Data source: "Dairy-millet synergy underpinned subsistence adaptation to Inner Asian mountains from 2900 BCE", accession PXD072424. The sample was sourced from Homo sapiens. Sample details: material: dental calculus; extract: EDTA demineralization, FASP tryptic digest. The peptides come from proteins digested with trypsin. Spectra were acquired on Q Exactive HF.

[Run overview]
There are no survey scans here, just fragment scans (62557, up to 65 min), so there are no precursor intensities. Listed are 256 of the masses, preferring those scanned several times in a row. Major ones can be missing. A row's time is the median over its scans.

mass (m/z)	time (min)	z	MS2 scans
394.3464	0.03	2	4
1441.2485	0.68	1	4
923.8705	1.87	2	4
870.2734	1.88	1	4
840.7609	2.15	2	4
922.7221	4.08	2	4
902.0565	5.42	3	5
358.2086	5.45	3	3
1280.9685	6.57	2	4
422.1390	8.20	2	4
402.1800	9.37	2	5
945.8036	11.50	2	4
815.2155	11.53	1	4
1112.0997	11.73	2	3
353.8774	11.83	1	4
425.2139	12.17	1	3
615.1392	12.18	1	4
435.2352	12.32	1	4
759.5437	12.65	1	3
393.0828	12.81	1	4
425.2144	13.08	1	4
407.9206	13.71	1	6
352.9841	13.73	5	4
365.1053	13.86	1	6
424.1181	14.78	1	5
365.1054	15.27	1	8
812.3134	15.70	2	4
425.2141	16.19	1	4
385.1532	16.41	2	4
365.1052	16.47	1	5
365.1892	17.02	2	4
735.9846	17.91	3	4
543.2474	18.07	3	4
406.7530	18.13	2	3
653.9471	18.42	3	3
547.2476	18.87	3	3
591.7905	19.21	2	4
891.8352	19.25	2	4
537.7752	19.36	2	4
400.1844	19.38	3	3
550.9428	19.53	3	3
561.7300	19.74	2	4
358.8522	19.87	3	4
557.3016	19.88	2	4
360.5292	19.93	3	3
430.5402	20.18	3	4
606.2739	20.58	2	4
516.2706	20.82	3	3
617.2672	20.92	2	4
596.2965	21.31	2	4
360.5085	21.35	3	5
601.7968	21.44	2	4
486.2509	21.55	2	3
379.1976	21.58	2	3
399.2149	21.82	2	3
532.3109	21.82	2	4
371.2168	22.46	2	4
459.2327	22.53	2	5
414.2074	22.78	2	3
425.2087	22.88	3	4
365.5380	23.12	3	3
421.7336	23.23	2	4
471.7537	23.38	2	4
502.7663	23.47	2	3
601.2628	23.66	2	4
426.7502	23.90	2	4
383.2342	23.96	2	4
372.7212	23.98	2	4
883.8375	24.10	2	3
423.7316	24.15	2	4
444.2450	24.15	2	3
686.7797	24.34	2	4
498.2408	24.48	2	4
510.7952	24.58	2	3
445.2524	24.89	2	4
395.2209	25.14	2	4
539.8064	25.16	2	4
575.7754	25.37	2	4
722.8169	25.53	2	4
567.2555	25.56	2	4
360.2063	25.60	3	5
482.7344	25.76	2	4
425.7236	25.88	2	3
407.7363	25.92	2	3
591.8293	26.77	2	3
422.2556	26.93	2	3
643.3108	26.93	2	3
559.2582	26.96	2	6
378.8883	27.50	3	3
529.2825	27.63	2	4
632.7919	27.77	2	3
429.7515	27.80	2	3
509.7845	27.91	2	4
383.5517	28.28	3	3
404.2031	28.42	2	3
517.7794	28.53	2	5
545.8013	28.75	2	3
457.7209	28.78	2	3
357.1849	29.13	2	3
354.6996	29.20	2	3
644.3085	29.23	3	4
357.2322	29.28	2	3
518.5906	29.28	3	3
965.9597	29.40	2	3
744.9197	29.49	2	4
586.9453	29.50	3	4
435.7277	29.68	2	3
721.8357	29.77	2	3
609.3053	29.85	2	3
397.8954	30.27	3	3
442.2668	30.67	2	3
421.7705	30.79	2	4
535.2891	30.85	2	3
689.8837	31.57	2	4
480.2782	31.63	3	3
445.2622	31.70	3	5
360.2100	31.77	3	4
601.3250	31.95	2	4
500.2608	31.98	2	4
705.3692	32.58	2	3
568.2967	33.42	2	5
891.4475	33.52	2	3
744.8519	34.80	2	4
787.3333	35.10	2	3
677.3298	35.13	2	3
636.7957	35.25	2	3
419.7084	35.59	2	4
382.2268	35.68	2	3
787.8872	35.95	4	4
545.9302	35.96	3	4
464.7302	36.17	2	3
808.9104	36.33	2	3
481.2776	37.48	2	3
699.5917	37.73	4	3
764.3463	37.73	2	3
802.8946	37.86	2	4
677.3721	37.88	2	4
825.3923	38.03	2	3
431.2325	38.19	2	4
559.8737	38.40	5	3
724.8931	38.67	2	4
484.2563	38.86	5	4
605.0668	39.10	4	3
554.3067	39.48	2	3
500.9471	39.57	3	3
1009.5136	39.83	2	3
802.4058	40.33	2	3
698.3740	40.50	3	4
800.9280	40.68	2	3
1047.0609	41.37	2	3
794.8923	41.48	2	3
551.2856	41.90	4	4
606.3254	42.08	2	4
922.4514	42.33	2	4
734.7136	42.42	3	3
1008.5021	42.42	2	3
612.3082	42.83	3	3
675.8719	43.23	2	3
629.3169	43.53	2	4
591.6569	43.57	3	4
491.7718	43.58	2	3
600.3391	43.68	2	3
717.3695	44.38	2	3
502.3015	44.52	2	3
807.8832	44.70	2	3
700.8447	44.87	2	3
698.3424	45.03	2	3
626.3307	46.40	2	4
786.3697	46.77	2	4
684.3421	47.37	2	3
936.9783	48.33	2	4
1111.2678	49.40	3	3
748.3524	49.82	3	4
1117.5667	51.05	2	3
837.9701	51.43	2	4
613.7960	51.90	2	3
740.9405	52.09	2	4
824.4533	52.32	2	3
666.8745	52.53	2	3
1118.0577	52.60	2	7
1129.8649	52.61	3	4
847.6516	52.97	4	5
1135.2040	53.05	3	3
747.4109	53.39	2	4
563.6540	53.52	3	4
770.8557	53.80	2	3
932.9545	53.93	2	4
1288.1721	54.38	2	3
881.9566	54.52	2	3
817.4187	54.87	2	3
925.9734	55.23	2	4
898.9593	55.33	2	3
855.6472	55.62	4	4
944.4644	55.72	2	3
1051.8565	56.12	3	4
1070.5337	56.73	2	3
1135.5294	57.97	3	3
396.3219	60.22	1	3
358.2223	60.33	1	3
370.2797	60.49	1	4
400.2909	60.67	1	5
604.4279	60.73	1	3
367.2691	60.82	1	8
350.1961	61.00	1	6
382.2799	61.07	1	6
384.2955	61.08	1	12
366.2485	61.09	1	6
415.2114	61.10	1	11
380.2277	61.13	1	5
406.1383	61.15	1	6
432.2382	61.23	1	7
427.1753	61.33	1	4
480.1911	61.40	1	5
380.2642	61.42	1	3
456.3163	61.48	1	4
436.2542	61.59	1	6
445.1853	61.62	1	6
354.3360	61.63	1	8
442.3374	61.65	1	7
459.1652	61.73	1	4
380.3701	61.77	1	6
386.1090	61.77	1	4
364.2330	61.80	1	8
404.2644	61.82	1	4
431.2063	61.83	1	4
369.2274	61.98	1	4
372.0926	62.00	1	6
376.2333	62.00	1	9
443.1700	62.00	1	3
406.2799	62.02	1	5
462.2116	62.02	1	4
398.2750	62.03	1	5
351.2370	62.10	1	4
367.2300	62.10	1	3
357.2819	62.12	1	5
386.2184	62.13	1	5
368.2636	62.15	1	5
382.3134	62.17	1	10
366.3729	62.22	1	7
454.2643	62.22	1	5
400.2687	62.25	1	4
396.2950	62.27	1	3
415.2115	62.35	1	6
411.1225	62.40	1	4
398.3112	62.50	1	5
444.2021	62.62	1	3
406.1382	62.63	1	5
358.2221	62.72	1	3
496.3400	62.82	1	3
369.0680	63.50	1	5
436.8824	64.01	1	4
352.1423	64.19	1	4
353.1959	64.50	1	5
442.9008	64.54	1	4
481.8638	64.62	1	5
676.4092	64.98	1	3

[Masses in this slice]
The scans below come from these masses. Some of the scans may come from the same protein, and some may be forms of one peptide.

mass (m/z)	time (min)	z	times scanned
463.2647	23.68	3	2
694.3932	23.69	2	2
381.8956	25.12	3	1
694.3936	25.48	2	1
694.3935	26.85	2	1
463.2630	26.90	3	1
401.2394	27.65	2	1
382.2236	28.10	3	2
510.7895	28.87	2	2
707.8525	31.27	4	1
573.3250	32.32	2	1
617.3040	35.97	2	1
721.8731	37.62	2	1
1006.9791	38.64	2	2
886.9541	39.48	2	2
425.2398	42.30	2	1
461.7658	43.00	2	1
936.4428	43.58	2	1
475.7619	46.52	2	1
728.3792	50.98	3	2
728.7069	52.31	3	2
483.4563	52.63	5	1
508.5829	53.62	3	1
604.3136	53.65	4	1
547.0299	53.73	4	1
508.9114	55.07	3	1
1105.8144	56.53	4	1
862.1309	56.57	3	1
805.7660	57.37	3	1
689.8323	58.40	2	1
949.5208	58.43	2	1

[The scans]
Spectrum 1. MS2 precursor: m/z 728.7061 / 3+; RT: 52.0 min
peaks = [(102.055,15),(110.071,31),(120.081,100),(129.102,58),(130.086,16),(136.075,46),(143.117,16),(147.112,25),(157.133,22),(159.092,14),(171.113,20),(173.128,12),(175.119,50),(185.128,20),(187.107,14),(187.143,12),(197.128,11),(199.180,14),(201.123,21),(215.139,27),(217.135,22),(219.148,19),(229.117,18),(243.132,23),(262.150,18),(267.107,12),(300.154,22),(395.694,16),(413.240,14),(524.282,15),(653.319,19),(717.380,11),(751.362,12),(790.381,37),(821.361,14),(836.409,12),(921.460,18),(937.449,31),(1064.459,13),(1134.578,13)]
Possible sequences:
1. LEEHLEGIVNIFHQ(deam)YSVR: 99%
What each peak is: 120.081 immonium F, 175.119 y1+, 136.075 immonium Y, 790.381 y6+, 110.071 immonium H, 937.449 y7+, 215.139 a2+, 243.132 b2+, 300.154 int(LEG), 171.113 int(GI), 653.319 y5+, 921.460 b8+, 143.117 int(GI-CO), 395.694 y6++, 524.282 y4+, 102.055 immonium E, 187.107 int(SV), 413.240 int(LEGI), 1134.578 b10+, 267.107 int(EH), 751.362 b6+, 717.380 y12++

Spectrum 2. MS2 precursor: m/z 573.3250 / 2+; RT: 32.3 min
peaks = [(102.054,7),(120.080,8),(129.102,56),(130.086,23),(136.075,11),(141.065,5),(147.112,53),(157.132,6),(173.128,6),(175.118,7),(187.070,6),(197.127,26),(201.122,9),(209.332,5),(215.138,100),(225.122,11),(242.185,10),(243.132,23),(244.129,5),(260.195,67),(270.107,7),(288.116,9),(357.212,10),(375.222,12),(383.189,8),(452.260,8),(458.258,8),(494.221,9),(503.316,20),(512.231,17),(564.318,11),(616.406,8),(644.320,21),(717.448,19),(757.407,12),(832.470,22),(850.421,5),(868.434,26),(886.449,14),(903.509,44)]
Possible sequences:
1. ELAN(deam)TIKN(deam)IK: 99%
What each peak is: 215.138 a2+, 260.195 y2+, 129.102 y1-H2O+, 147.112 y1+, 903.509 y8+, 868.434 b8-H2O+, 243.132 b2+, 130.086 y1-NH3+, 832.470 y7+, 503.316 y4+, 717.448 y6+, 512.231 b5-H2O+, 886.449 b8+, 375.222 y3+, 564.318 precursor-H2O++, 225.122 b2-H2O+, 242.185 y2-H2O+, 357.212 y3-H2O+, 288.116 int(AN(deam)T), 458.258 int(N(deam)TIK), 452.260 y8++, 616.406 y5+, 102.054 a1+, 270.107 int(AN(deam)T-H2O), 187.070 int(AN(deam)), 244.129 int(KN(deam))

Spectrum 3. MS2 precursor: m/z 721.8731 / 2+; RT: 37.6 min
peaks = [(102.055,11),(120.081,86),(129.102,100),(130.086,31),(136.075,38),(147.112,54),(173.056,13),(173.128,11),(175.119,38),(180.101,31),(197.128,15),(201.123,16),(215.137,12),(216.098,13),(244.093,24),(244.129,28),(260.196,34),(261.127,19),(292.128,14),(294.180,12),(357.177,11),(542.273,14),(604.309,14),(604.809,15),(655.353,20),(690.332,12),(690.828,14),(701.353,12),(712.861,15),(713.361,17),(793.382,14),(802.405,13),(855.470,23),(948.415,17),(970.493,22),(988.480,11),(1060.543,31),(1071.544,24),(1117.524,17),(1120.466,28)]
Possible sequences:
1. QN(deam)KTN(deam)SILFYGR: 60%
2. Q(deam)NKTN(deam)SILFYGR: 20%
3. QNKTN(deam)SILFYGR at M+1: 15%
What each peak is, taking the likeliest candidate: 120.081 immonium F, 136.075 immonium Y, 175.119 y1+, 1071.544 y9+, 244.093 b2+, 855.470 y7+, 970.493 y8+, 655.353 y5+, 713.361 precursor-NH3++, 712.861 precursor-H2O++, 542.273 y4+, 216.098 a2+

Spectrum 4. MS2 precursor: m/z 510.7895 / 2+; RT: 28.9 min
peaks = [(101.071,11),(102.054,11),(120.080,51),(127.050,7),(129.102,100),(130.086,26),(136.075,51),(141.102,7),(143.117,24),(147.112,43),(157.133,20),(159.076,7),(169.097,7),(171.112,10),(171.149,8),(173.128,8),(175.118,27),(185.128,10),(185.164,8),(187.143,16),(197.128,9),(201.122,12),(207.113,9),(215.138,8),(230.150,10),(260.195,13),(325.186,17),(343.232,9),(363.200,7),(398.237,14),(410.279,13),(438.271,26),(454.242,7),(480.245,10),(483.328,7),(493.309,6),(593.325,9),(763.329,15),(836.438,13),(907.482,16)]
Possible sequences:
1. IAN(deam)KLFGEK: 99%
What each peak is: 129.102 y1-H2O+, 120.080 immonium F, 147.112 y1+, 130.086 y1-NH3+, 157.133 a2+, 907.482 y8+, 836.438 y7+, 102.054 immonium E, 185.128 b2+, 480.245 y4+, 593.325 y5+, 454.242 y8++

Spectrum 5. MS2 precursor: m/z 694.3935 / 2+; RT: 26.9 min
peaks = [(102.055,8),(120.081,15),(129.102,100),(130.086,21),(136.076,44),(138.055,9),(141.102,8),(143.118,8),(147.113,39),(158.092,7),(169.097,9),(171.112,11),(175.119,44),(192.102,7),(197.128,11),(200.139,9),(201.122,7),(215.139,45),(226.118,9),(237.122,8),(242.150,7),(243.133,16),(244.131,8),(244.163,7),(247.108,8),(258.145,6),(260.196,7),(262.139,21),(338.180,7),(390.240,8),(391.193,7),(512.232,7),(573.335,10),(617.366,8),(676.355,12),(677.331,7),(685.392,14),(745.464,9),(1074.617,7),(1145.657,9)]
Compared with scan 2, the neutral mass is about 242.14 Da heavier. Shared peaks include scan 2's b2+ and y1+. Shifted by that mass, divided by the ion's charge: scan 2's y3+ to 617.366 (y5+ here), y4+ to 745.464 (y6+ here), y7+ to 1074.617 (y9+ here), y8+ to 1145.657 (y10+ here), y8++ to 573.335 (y10++ here).
Possible sequences:
1. ELAN(deam)TIKNIKDK: 95%
What each peak is: 129.102 y1-H2O+, 215.139 a2+, 147.113 y1+, 262.139 y2+, 130.086 y1-NH3+, 243.133 b2+, 685.392 precursor-H2O++, 573.335 y10++, 1145.657 y10+, 745.464 y6+, 390.240 y3+, 102.055 a1+, 617.366 y5+, 244.131 y2-H2O+, 1074.617 y9+, 512.232 b5-H2O+

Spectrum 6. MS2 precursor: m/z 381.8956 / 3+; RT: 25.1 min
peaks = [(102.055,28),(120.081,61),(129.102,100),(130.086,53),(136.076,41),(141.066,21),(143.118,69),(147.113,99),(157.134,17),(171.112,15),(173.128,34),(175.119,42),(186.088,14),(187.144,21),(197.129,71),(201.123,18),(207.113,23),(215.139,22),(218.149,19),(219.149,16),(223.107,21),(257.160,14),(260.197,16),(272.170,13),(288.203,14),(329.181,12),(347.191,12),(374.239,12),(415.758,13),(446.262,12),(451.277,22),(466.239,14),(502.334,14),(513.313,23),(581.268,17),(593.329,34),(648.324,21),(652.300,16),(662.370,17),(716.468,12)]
Against scan 2, the neutral mass is about 1.97 Da lighter. The peaks in common include that scan's y1+ and y2+. Shifted by that mass, divided by the ion's charge: scan 2's y8++ to 451.277.
Possible sequences:
1. ELANTIKNIK: 99%
What each peak is: 129.102 y1-H2O+, 147.113 y1+, 130.086 y1-NH3+, 102.055 a1+, 215.139 a2+, 451.277 y8++, 260.197 y2+, 502.334 y4+, 415.758 y7++, 329.181 int(NTI), 716.468 y6+, 374.239 y3+

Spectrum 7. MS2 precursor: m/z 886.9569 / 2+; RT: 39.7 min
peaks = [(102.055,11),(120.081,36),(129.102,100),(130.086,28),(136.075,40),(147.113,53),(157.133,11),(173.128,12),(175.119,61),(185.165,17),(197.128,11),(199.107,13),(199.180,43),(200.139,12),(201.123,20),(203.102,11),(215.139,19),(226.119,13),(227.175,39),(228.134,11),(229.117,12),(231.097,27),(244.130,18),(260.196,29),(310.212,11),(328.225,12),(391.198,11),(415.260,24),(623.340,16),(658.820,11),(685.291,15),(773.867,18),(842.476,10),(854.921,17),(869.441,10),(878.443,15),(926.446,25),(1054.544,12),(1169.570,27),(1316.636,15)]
Possible sequences:
1. LLTEFN(deam)KSTDAYELK: 99%
What each peak is: 129.102 y1-H2O+, 147.113 y1+, 199.180 a2+, 136.075 immonium Y, 227.175 b2+, 120.081 immonium F, 260.196 y2+, 130.086 y1-NH3+, 1169.570 y10+, 231.097 int(TE), 926.446 y8+, 215.139 int(LT), 773.867 y13++, 244.130 int(N(deam)K), 623.340 y5+, 878.443 precursor-NH3++, 1316.636 y11+, 328.225 b3+, 1054.544 y9+, 102.055 immonium E, 310.212 b3-H2O+, 197.128 int(LT-H2O), 391.198 int(FN(deam)K), 658.820 y11++, 203.102 int(TE-CO)

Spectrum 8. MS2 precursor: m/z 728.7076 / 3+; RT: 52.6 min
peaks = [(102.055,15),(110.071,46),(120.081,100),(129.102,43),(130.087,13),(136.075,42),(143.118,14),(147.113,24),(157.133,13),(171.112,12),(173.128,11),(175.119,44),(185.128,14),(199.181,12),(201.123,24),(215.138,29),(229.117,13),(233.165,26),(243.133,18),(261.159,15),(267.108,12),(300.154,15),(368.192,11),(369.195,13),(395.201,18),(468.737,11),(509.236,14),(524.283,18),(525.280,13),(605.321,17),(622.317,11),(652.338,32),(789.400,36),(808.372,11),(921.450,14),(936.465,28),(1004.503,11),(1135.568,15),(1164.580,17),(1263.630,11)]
Same precursor as scan 1. A modification may sit on another residue here, which would move the fragments between the two sites. The peaks in common include scan 1's b2+, b8+, y1+ and y4+.
Possible sequences:
1. LEEHLEGIVN(deam)IFHQYSVR: 99%
What each peak is: 120.081 immonium F, 110.071 immonium H, 175.119 y1+, 136.075 immonium Y, 789.400 y6+, 652.338 y5+, 215.138 a2+, 936.465 y7+, 233.165 int(IF-CO), 201.123 int(N(deam)I-CO), 395.201 y6++, 524.283 y4+, 243.133 b2+, 1164.580 y9+, 300.154 int(LEG), 1135.568 b10+, 102.055 immonium E, 261.159 int(IF), 509.236 b4+, 921.450 b8+, 143.118 int(GI-CO), 229.117 int(N(deam)I), 525.280 y8++, 171.112 int(GI), 267.108 int(EH), 808.372 b7+, 468.737 y7++, 622.317 b5+, 1263.630 y10+

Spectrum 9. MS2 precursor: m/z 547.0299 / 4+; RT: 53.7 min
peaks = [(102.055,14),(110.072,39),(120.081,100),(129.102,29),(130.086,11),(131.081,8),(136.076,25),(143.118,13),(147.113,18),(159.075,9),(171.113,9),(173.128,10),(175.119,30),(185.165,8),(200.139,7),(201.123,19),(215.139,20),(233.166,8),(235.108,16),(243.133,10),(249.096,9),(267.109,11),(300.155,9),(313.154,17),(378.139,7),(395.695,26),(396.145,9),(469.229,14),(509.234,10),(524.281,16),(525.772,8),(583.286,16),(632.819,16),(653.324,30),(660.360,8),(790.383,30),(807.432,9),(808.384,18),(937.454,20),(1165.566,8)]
Relative to scan 8, the neutral mass is about 0.99 Da heavier. Recurring here: that scan's b2+, b4+, b7+, y1+ and y4+. Shifted by that mass, divided by the ion's charge: that scan's y5+ to 653.324, y6+ to 790.383, y6++ to 395.695, y7+ to 937.454, y7++ to 469.229.
Possible sequences:
1. LEEHLEGIVN(deam)IFHQ(deam)YSVR: 99%
What each peak is: 120.081 immonium F, 110.072 immonium H, 790.383 y6+, 175.119 y1+, 653.324 y5+, 395.695 y6++, 136.076 immonium Y, 215.139 a2+, 937.454 y7+, 808.384 b7+, 313.154 y7+++, 524.281 y4+, 583.286 y9++, 632.819 y10++, 469.229 y7++, 102.055 immonium E, 143.118 int(GI-CO), 267.109 int(EH), 243.133 b2+, 509.234 b4+, 171.113 int(GI), 249.096 int(EH-H2O), 300.155 int(LEG), 1165.566 y9+, 525.772 y8++

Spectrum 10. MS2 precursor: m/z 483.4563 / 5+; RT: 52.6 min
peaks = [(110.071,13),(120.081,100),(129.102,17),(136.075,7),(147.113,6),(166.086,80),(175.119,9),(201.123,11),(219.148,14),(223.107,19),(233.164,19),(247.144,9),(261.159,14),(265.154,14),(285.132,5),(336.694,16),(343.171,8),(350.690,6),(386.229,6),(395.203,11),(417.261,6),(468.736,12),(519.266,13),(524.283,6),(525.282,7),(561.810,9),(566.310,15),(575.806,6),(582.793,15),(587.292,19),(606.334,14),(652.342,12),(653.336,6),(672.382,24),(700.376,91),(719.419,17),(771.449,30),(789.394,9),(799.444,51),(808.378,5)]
Compared with scan 8, this peptide measures about 229.14 Da heavier. The peaks in common include that scan's y1+, y4+, y5+, y6+, y6++, y7++ and y8++.
Possible sequences:
1. TKLEEHLEGIVN(deam)IFHQYSVR: 90%
What each peak is: 120.081 immonium F, 582.793 y9++, 110.071 immonium H, 519.266 b9++, 468.736 y7++, 652.342 y5+, 395.203 y6++, 789.394 y6+, 175.119 y1+, 525.282 y8++, 136.075 immonium Y, 524.283 y4+, 575.806 b10++

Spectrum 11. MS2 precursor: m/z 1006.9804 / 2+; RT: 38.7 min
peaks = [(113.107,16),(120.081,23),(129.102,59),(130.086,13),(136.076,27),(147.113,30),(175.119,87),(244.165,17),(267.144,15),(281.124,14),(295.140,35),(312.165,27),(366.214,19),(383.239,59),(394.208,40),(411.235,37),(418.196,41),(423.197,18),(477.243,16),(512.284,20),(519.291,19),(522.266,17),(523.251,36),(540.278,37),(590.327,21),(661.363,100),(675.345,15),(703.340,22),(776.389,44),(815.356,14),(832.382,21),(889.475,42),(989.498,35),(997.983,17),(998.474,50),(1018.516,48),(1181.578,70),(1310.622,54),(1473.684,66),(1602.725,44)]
Possible sequences:
1. AMKDEEKM(diox)ELQEMQLK: 20%
2. AMKDEEKM(diox)EIQEMQLK: 20%
I/L variants: identical fragment masses.
What each peak is, taking the likeliest candidate: 129.102 y1-H2O+, 1018.516 y8+, 776.389 y6+, 889.475 y7+, 147.113 y1+, 832.382 b7+, 519.291 y4+, 815.356 b7-NH3+, 130.086 y1-NH3+

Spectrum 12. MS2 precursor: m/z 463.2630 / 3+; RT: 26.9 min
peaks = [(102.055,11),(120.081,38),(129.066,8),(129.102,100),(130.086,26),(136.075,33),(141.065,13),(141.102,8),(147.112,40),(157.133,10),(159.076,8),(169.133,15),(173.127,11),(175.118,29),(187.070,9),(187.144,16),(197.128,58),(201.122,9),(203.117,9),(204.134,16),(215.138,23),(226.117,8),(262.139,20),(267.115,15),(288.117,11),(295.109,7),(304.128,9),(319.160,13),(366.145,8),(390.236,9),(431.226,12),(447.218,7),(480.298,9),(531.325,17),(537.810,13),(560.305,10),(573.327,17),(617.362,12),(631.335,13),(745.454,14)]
Same neutral mass as scan 5, at another charge and at about the same time. The peaks in common include that scan's y1+, y2+, y3+, y5+, y6+ and y10++.
Possible sequences:
1. ELAN(deam)TIKNIKDK: 99%
What each peak is: 129.102 y1-H2O+, 147.112 y1+, 130.086 y1-NH3+, 215.138 a2+, 262.139 y2+, 573.327 y10++, 745.454 y6+, 537.810 y9++, 617.362 y5+, 102.055 a1+, 288.117 int(AN(deam)T), 390.236 y3+, 480.298 y8++

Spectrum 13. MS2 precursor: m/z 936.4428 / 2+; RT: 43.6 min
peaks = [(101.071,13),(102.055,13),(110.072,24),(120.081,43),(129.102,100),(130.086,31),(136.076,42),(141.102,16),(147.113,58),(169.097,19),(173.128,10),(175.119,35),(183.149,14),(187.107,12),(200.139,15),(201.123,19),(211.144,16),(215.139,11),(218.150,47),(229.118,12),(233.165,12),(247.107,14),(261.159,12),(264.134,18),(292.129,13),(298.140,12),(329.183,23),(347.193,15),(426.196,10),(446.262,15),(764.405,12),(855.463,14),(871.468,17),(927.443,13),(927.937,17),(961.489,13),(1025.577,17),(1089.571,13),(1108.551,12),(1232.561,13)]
Possible sequences:
1. QYTSFHFASLEDVQ(deam)AK: 90%
What each peak is: 129.102 y1-H2O+, 147.113 y1+, 218.150 y2+, 120.081 immonium F, 136.076 immonium Y, 130.086 y1-NH3+, 110.072 immonium H, 329.183 y3-H2O+, 201.123 y2-NH3+, 264.134 a2+, 927.937 precursor-NH3++, 446.262 y4+, 200.139 y2-H2O+, 347.193 y3+, 102.055 immonium E, 927.443 precursor-H2O++, 961.489 y9+, 292.129 b2+, 101.071 a1+, 1108.551 y10+, 229.118 int(VQ(deam))

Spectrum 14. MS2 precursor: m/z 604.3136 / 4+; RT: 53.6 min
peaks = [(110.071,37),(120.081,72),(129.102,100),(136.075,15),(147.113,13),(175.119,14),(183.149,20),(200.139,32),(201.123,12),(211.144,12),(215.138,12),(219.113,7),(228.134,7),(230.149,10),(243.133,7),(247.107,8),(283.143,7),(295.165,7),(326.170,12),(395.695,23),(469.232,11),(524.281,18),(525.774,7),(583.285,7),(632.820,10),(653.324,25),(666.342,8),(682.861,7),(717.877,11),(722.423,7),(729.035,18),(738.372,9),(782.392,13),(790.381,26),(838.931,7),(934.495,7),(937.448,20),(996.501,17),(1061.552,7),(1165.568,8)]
Compared with scan 10, the neutral mass is about 0.98 Da heavier. Shared peaks include scan 10's y1+ and y4+. Moved by the same mass, divided by the ion's charge: scan 10's y5+ to 653.324, y6+ to 790.381, y6++ to 395.695, y7++ to 469.232, y8++ to 525.774.
Possible sequences:
1. TKLEEHLEGIVN(deam)IFHQ(deam)YSVR: 98%
What each peak is: 120.081 immonium F, 110.071 immonium H, 790.381 y6+, 653.324 y5+, 395.695 y6++, 937.448 y7+, 524.281 y4+, 729.035 y18+++, 136.075 immonium Y, 175.119 y1+, 782.392 y13++, 215.138 int(LE-CO), 717.877 y12++, 469.232 y7++, 632.820 y10++, 230.149 b2+, 738.372 b6+, 1165.568 y9+, 583.285 y9++, 682.861 b12++, 525.774 y8++, 243.133 int(LE), 838.931 y14++

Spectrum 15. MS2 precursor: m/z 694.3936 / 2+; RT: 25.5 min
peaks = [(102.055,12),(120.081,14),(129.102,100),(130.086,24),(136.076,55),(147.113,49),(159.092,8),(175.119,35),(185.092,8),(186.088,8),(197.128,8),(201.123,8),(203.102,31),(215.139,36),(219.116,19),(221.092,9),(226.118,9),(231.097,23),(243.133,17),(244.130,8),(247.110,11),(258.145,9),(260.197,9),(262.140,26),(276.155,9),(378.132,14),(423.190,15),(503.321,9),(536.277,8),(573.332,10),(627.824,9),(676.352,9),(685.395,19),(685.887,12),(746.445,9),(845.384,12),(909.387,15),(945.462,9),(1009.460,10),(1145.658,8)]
The same precursor as scan 5. A modification may sit on another residue here, which would move the fragments between the two sites. The peaks in common include scan 5's b2+, y1+, y2+, y10+ and y10++.
Possible sequences:
1. ELANTIKN(deam)IKDK: 80%
What each peak is: 129.102 y1-H2O+, 147.113 y1+, 215.139 a2+, 262.140 y2+, 130.086 y1-NH3+, 685.395 precursor-H2O++, 243.133 b2+, 685.887 precursor-NH3++, 102.055 a1+, 573.332 y10++, 503.321 y4+, 746.445 y6+, 244.130 y2-H2O+, 1145.658 y10+

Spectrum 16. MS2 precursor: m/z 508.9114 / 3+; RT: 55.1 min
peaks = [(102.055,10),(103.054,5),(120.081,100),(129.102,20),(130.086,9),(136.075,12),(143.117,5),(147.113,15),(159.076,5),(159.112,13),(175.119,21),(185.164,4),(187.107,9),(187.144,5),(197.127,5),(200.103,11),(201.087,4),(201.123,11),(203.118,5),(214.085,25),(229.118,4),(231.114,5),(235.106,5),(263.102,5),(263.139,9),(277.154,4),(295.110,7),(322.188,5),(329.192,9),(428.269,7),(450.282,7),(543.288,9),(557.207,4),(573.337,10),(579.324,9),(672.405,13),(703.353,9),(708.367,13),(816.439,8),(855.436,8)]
Possible sequences:
1. FM(ox)FDLFQ(deam)Q(deam)FRK: 99%
What each peak is: 120.081 immonium F, 129.102 y1-H2O+, 147.113 y1+, 708.367 y5+, 130.086 y1-NH3+, 579.324 y4+, 855.436 y6+, 295.110 b2+, 450.282 y3+, 231.114 b2-CH4SO+, 557.207 b4+

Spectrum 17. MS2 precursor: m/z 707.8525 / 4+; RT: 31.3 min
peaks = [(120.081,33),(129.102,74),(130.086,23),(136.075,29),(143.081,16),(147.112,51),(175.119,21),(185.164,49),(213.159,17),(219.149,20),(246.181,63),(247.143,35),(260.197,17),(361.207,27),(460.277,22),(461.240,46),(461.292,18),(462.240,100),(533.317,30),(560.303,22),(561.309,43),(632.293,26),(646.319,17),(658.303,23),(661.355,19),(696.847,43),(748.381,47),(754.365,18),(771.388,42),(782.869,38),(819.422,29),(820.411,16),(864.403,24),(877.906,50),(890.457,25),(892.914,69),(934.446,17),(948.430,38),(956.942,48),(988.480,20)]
Possible sequences:
1. AVNAC(cam)HLSC(cam)SALLQDNIADAVAC(cam)AKR: 35%
What each peak is: 877.906 b16++, 890.457 y8+, 175.119 y1+, 988.480 y18++, 754.365 b14-H2O++, 934.446 b17++

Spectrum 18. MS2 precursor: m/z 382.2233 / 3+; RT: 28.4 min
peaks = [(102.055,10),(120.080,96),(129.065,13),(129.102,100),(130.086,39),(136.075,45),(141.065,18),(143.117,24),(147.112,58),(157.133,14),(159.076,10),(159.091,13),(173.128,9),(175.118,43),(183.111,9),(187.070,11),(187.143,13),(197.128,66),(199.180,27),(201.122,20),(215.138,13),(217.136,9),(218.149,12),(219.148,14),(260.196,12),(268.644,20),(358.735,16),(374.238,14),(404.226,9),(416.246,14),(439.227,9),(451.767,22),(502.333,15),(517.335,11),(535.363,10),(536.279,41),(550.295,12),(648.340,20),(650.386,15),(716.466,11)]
Relative to scan 2, this peptide measures about 0.99 Da lighter. Recurring here: scan 2's y1+ and y2+. Moved by the same mass, divided by the ion's charge: that scan's y3+ to 374.238, y4+ to 502.333, y6+ to 716.466, y8++ to 451.767.
Possible sequences:
1. ELAN(deam)TIKNIK: 99%
What each peak is: 129.102 y1-H2O+, 147.112 y1+, 130.086 y1-NH3+, 451.767 y8++, 358.735 y6++, 502.333 y4+, 374.238 y3+, 416.246 y7++, 215.138 a2+, 260.196 y2+, 716.466 y6+, 102.055 a1+

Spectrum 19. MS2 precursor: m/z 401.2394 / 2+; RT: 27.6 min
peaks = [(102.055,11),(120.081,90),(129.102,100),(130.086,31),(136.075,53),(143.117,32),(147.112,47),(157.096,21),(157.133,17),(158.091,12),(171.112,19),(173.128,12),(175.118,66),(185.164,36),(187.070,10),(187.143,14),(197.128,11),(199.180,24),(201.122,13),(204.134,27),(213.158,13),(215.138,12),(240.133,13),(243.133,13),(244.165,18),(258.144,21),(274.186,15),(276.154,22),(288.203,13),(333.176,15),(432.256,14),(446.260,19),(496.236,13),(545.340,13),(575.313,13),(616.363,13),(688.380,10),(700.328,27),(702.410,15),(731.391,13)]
Possible sequences:
1. ILEGLEK: 45%
2. IIEIAN(deam)K: 40%
Different peptides fit this precursor.
What each peak is, taking the likeliest candidate: 129.102 y1-H2O+, 147.112 y1+, 130.086 y1-NH3+, 199.180 a2+, 276.154 y2+, 258.144 y2-H2O+, 446.260 y4+, 575.313 y5+, 102.055 immonium E, 688.380 y6+

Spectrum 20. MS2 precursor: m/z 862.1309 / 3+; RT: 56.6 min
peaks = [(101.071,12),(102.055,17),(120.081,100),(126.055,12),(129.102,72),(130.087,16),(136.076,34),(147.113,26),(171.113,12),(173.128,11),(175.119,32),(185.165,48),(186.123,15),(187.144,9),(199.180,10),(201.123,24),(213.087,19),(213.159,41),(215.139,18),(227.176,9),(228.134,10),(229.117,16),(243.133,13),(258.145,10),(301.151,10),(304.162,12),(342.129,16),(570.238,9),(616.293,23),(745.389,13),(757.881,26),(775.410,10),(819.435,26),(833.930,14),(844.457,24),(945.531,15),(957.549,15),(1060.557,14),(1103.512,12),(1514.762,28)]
Possible sequences:
1. GKDLSMIVLLPN(deam)EIDGLQ(deam)KLEEK: 85%
What each peak is: 129.102 y1-H2O+, 1514.762 y13+, 147.113 y1+, 757.881 y13++, 844.457 b8+, 102.055 immonium E, 342.129 int(PN(deam)E), 130.087 y1-NH3+, 957.549 b9+, 945.531 y8+, 186.123 b2+, 1060.557 y9+, 745.389 b7+, 775.410 y6+, 258.145 y2-H2O+, 301.151 b3+, 570.238 int(PN(deam)EID)

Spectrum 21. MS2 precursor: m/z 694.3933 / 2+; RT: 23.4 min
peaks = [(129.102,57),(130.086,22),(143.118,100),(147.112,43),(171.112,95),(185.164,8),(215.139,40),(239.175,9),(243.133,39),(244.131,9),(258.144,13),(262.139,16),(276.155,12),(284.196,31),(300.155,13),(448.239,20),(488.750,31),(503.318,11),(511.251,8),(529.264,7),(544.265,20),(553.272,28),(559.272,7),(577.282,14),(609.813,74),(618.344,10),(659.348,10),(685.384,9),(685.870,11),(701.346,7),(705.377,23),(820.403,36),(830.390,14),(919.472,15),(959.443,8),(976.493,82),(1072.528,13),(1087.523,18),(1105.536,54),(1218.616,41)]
Same precursor as scan 5, but 3 min earlier. A modification may sit on another residue here, which would move the fragments between the two sites. Recurring here: that scan's b2+, y1+ and y2+.
Possible sequences:
1. ELANTIKN(deam)IKDK: 98%
What each peak is: 129.102 y1-H2O+, 147.112 y1+, 215.139 a2+, 243.133 b2+, 130.086 y1-NH3+, 262.139 y2+, 503.318 y4+, 618.344 y5+, 685.384 precursor-H2O++, 244.131 y2-H2O+, 511.251 b5-H2O+, 529.264 b5+

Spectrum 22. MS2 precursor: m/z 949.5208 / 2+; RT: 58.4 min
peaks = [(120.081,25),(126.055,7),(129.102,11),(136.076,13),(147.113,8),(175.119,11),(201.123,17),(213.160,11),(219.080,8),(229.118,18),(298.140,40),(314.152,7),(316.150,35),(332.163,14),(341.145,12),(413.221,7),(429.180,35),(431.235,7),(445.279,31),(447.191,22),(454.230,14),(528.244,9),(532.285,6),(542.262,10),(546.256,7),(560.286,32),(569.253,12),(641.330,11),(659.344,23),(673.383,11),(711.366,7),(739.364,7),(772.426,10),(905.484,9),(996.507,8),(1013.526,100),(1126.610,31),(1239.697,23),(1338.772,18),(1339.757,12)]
Possible sequences:
1. DLSMIVLLPNEIDGLQK: 99%
What each peak is: 1013.526 y9+, 298.140 b3-H2O+, 429.180 b4-H2O+, 316.150 b3+, 445.279 y4+, 1126.610 y10+, 659.344 b6+, 1239.697 y11+, 447.191 b4+, 229.118 b2+, 1338.772 y12+, 201.123 a2+, 332.163 int(LSM), 454.230 int(LPNE), 341.145 int(PNE), 569.253 int(PNEID), 641.330 b6-H2O+, 673.383 y6+, 129.102 y1-H2O+, 213.160 int(IV), 772.426 b7+, 542.262 b5-H2O+, 147.113 y1+, 219.080 int(SM), 996.507 y9-NH3+, 314.152 int(LSM-H2O), 431.235 int(SMIV)

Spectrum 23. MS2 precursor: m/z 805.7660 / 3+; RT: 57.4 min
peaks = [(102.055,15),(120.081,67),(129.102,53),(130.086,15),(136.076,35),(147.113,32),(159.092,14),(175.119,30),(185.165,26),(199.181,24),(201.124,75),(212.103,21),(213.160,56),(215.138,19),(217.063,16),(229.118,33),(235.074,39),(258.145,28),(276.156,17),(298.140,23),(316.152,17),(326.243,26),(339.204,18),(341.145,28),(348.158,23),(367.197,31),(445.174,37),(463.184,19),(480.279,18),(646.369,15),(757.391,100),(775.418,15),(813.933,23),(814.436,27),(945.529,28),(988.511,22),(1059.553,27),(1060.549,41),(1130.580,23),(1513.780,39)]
Possible sequences:
1. DLSM(ox)IVLLPNEIDGLQ(deam)KLEEK at M+1: 90%
What each peak is: 757.391 y13++, 201.124 a2+, 213.160 int(IV), 129.102 y1-H2O+, 1060.549 y9+, 1513.780 y13+, 235.074 int(SM(ox)), 445.174 b4-H2O+, 229.118 b2+, 147.113 y1+, 945.529 y8+, 258.145 y2-H2O+, 341.145 int(PNE), 814.436 y14++ isotope, 326.243 int(IVL), 185.165 int(IV-CO), 348.158 int(LSM(ox)), 813.933 y14++, 298.140 b3-H2O+, 212.103 int(PN), 463.184 b4+, 316.152 b3+, 276.156 y2+, 217.063 int(SM(ox)-H2O), 646.369 y5+, 130.086 y1-NH3+, 775.418 y6+, 102.055 immonium E

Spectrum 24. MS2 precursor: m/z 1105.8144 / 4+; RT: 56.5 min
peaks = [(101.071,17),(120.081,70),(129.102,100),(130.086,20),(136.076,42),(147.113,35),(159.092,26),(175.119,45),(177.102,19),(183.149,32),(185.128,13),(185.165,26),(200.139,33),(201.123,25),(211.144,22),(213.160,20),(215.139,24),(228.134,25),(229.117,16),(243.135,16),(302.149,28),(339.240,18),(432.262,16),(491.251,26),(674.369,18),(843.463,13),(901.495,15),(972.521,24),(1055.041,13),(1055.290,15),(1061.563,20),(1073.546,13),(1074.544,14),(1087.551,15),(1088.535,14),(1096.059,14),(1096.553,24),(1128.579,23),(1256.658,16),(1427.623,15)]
Possible sequences:
1. GFPIKEDFLEQSEQLFGAKPVSLTGKQ(deam)EDDLANINQWVK: 45%
What each peak is: 129.102 y1-H2O+, 120.081 immonium F, 147.113 y1+, 302.149 b3+, 159.092 immonium W, 972.521 y8+, 1128.579 y20++, 130.086 y1-NH3+, 177.102 a2+, 339.240 int(PIK), 674.369 y5+, 101.071 immonium Q, 432.262 y3+, 1256.658 y23++, 901.495 y7+, 1074.544 b19-NH3++

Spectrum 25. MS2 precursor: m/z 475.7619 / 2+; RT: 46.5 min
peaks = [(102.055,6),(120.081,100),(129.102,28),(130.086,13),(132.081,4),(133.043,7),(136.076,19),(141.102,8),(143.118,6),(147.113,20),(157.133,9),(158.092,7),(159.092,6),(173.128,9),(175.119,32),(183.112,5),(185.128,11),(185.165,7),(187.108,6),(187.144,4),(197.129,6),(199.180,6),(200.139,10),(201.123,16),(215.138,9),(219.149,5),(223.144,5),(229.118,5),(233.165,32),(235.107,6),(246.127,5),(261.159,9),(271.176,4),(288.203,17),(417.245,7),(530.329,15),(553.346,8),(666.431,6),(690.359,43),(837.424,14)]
Possible sequences:
1. LFC(cam)LQ(deam)LR: 99%
What each peak is: 120.081 immonium F, 690.359 y5+, 175.119 y1+, 233.165 a2+, 288.203 y2+, 530.329 y4+, 837.424 y6+, 261.159 b2+, 158.092 y1-NH3+, 417.245 y3+, 133.043 immonium C(cam), 271.176 y2-NH3+

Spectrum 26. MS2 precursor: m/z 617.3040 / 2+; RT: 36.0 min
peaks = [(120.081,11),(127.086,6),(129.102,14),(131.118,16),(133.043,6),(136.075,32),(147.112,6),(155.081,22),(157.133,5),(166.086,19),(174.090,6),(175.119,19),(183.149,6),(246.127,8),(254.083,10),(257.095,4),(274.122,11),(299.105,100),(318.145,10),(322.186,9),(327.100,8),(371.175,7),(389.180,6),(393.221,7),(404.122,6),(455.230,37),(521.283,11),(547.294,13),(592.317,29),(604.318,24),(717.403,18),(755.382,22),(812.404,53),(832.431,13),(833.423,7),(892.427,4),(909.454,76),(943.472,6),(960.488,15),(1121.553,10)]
Possible sequences:
1. LC(cam)QDLGPGAFR: 99%
What each peak is: 604.318 y6+, 175.119 y1+, 717.403 y7+, 960.488 y9+, 832.431 y8+, 547.294 y5+, 120.081 immonium F, 274.122 b2+, 322.186 y2+, 246.127 a2+, 393.221 y3+, 133.043 immonium C(cam), 404.122 int(C(cam)QD)

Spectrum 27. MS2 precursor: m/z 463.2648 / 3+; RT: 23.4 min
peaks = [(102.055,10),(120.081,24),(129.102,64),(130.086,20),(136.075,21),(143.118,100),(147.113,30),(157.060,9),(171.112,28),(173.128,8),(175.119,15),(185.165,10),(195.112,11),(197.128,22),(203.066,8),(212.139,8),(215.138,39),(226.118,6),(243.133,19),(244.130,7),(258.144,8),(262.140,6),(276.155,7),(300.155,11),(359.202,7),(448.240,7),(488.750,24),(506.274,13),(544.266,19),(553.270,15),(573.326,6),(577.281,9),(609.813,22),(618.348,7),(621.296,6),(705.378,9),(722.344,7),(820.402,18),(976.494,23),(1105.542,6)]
The same neutral mass as scan 5, in a different charge state, but 3 min earlier. A modification may sit on another residue here, which would move the fragments between the two sites. The peaks in common include scan 5's b2+, y1+, y2+ and y10++.
Possible sequences:
1. ELANTIKN(deam)IKDK: 75%
What each peak is: 129.102 y1-H2O+, 215.138 a2+, 147.113 y1+, 130.086 y1-NH3+, 243.133 b2+, 102.055 a1+, 244.130 y2-H2O+, 618.348 y5+, 573.326 y10++, 262.140 y2+

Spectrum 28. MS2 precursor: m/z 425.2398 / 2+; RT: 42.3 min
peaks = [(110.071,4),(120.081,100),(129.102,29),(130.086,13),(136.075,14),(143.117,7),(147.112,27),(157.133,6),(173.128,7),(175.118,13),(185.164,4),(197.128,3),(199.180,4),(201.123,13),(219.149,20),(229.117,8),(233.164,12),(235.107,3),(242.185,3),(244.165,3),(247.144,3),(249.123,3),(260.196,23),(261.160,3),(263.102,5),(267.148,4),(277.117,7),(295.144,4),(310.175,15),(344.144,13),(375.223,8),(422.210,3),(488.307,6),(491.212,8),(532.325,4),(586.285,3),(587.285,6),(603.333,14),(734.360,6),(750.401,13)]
Possible sequences:
1. VFDIN(deam)LK: 99%
What each peak is: 120.081 immonium F, 129.102 y1-H2O+, 147.112 y1+, 260.196 y2+, 219.149 a2+, 603.333 y5+, 344.144 int(DIN(deam)), 130.086 y1-NH3+, 201.123 int(DI-CO), 750.401 y6+, 229.117 int(DI), 491.212 int(FDIN(deam)), 375.223 y3+, 488.307 y4+, 263.102 int(FD), 247.144 b2+, 242.185 y2-H2O+, 235.107 int(FD-CO)

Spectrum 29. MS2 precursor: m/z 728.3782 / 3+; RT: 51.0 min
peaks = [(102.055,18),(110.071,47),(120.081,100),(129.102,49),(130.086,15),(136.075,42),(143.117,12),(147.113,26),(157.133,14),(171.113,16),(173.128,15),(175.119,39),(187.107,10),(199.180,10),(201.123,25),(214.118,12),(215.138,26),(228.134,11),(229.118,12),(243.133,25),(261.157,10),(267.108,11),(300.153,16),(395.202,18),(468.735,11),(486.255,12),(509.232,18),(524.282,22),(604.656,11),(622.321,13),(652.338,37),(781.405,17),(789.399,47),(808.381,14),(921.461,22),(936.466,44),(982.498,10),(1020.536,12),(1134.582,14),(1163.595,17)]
Against scan 1, this peptide measures about 0.98 Da lighter. The peaks in common include that scan's b2+, b8+, b10+, y1+ and y4+. Shifted by that mass, divided by the ion's charge: scan 1's y5+ to 652.338, y6+ to 789.399, y6++ to 395.202, y7+ to 936.466.
Possible sequences:
1. LEEHLEGIVNIFHQYSVR: 99%
What each peak is: 120.081 immonium F, 789.399 y6+, 110.071 immonium H, 936.466 y7+, 136.075 immonium Y, 175.119 y1+, 652.338 y5+, 215.138 a2+, 243.133 b2+, 524.282 y4+, 921.461 b8+, 509.232 b4+, 102.055 immonium E, 395.202 y6++, 781.405 y13++, 1163.595 y9+, 300.153 int(LEG), 171.113 int(GI), 1134.582 b10+, 808.381 b7+, 622.321 b5+, 1020.536 b9+, 143.117 int(GI-CO), 214.118 int(VN), 468.735 y7++, 228.134 int(NI), 267.108 int(EH), 604.656 y15+++, 187.107 int(SV), 261.157 int(IF)

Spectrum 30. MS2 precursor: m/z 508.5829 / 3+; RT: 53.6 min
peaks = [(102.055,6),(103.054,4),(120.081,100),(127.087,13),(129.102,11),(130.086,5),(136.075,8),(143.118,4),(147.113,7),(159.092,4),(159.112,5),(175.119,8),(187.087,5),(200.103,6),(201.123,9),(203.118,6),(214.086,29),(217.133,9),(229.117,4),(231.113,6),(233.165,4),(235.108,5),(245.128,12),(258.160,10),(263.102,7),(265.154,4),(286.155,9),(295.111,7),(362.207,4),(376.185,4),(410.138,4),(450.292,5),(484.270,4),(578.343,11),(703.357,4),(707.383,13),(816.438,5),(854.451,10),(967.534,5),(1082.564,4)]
Compared with scan 16, this peptide measures about 0.99 Da lighter. Shared peaks include that scan's b2+ and y1+. Shifted by that mass: scan 16's y4+ to 578.343, y5+ to 707.383, y6+ to 854.451.
Possible sequences:
1. FM(ox)FDLFQ(deam)QFRK: 95%
What each peak is: 120.081 immonium F, 707.383 y5+, 578.343 y4+, 129.102 y1-H2O+, 854.451 y6+, 217.133 y3-NH3++, 201.123 int(DL-CO), 147.113 y1+, 263.102 int(FD), 295.111 b2+, 231.113 b2-CH4SO+, 235.108 int(FD-CO), 130.086 y1-NH3+, 967.534 y7+, 484.270 y7++, 229.117 int(DL), 376.185 int(FDL), 1082.564 y8+, 410.138 int(M(ox)FD)

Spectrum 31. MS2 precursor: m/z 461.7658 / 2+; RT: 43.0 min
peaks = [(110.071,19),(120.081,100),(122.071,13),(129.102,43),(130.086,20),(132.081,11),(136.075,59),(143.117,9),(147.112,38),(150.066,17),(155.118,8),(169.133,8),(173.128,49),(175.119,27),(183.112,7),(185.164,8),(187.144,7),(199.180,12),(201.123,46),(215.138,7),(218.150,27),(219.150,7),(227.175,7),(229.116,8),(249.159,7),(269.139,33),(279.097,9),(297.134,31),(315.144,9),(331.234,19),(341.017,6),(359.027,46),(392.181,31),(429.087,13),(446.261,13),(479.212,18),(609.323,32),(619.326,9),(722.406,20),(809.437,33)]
Possible sequences:
1. LSIYN(deam)ALK: 99%
What each peak is: 136.075 immonium Y, 173.128 a2+, 201.123 b2+, 129.102 y1-H2O+, 147.112 y1+, 809.437 y7+, 609.323 y5+, 392.181 int(IYN(deam)), 722.406 y6+, 130.086 y1-NH3+, 331.234 y3+, 479.212 int(SIYN(deam)), 446.261 y4+, 183.112 b2-H2O+

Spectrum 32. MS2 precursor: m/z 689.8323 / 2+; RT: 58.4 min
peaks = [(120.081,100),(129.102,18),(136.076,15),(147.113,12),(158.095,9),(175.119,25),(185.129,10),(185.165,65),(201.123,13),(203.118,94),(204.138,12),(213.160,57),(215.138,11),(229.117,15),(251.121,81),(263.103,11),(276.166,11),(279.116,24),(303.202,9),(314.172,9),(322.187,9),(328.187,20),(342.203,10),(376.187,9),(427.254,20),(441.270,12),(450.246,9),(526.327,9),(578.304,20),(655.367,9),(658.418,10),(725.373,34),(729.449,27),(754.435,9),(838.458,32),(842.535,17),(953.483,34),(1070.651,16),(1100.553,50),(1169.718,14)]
Possible sequences:
1. FMFDLFQQFR: 99%
What each peak is: 120.081 immonium F, 251.121 a2+, 1100.553 y8+, 725.373 y5+, 953.483 y7+, 838.458 y6+, 175.119 y1+, 279.116 b2+, 578.304 y4+, 229.117 int(DL), 201.123 int(DL-CO), 263.103 int(FD), 376.187 int(FDL), 450.246 y3+, 322.187 y2+, 158.095 y1-NH3+

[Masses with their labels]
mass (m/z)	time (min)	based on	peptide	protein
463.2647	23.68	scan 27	ELANTIKN(deam)IKDK (uncertain)	S100A12, if the peptide is right
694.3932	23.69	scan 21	ELANTIKN(deam)IKDK	S100A12
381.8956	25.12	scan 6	ELANTIKNIK	S100A12
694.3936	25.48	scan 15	ELANTIKN(deam)IKDK (uncertain)	S100A12, if the peptide is right
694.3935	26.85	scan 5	ELAN(deam)TIKNIKDK	S100A12
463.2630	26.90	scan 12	ELAN(deam)TIKNIKDK	S100A12
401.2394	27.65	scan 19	ILEGLEK (only a guess)	-
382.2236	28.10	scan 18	ELAN(deam)TIKNIK	S100A12
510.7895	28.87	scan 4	IAN(deam)KLFGEK	SERPINB3 (or a close relative)
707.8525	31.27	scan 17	AVNAC(cam)HLSC(cam)SALLQDNIADAVAC(cam)AKR (only a guess)	LYZ, if the peptide is right
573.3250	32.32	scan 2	ELAN(deam)TIKN(deam)IK	S100A12
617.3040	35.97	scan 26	LC(cam)QDLGPGAFR	SERPINF2
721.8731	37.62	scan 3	QN(deam)KTN(deam)SILFYGR (modification uncertain)	SERPINB3 (or a close relative)
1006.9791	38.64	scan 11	AMKDEEKM(diox)ELQEMQLK (only a guess)	TPM2 (or a close relative), if the peptide is right
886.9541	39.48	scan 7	LLTEFN(deam)KSTDAYELK	SERPINB3 (or a close relative)
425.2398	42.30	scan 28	VFDIN(deam)LK	MNDA
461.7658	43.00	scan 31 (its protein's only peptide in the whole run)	LSIYN(deam)ALK	PLEC (rests on one peptide)
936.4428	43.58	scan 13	QYTSFHFASLEDVQ(deam)AK	SERPINB3
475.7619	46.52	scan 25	LFC(cam)LQ(deam)LR	MNDA
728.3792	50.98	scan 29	LEEHLEGIVNIFHQYSVR	S100A12
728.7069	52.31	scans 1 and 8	LEEHLEGIVN(deam)IFHQYSVR	S100A12
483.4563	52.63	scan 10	TKLEEHLEGIVN(deam)IFHQYSVR	S100A12
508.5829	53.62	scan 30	FM(ox)FDLFQ(deam)QFRK	SERPINB3 (or a close relative)
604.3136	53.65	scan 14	TKLEEHLEGIVN(deam)IFHQ(deam)YSVR	S100A12
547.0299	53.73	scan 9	LEEHLEGIVN(deam)IFHQ(deam)YSVR	S100A12
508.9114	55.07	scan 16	FM(ox)FDLFQ(deam)Q(deam)FRK	SERPINB3 (or a close relative)
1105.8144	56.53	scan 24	GFPIKEDFLEQSEQLFGAKPVSLTGKQ(deam)EDDLANINQWVK (only a guess)	SERPINF2, if the peptide is right
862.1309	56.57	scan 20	GKDLSMIVLLPN(deam)EIDGLQ(deam)KLEEK	SERPINB3 (or a close relative)
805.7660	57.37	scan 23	DLSM(ox)IVLLPNEIDGLQ(deam)KLEEK at M+1	SERPINB3 (or a close relative)
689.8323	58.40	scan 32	FMFDLFQQFR	SERPINB3 (or a close relative)
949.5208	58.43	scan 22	DLSMIVLLPNEIDGLQK	SERPINB3 (or a close relative)

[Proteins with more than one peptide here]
- Scans 1, 2, 5, 6, 8, 9, 10, 12, 14, 18, 21 and 29: 4 peptides of Protein S100-A12 (S100A12, P80511). These scans cover residues 2-21 and 40-51 of its 92 residues. Scans 15 and 27 may belong here too.
- Scans 3, 4, 7, 13, 16, 20, 22, 23, 30 and 32: 9 peptides of Serpin B3 (SERPINB3, P29508). These scans cover residues 11-21, 88-111, 215-230, 238-260 and 375-386 of its 390 residues. 8 of the peptides could also come from a close relative.
- Scans 25 and 28: 2 peptides of Myeloid cell nuclear differentiation antigen (MNDA, P41218). These scans cover residues 251-257 and 369-375 of its 407 residues.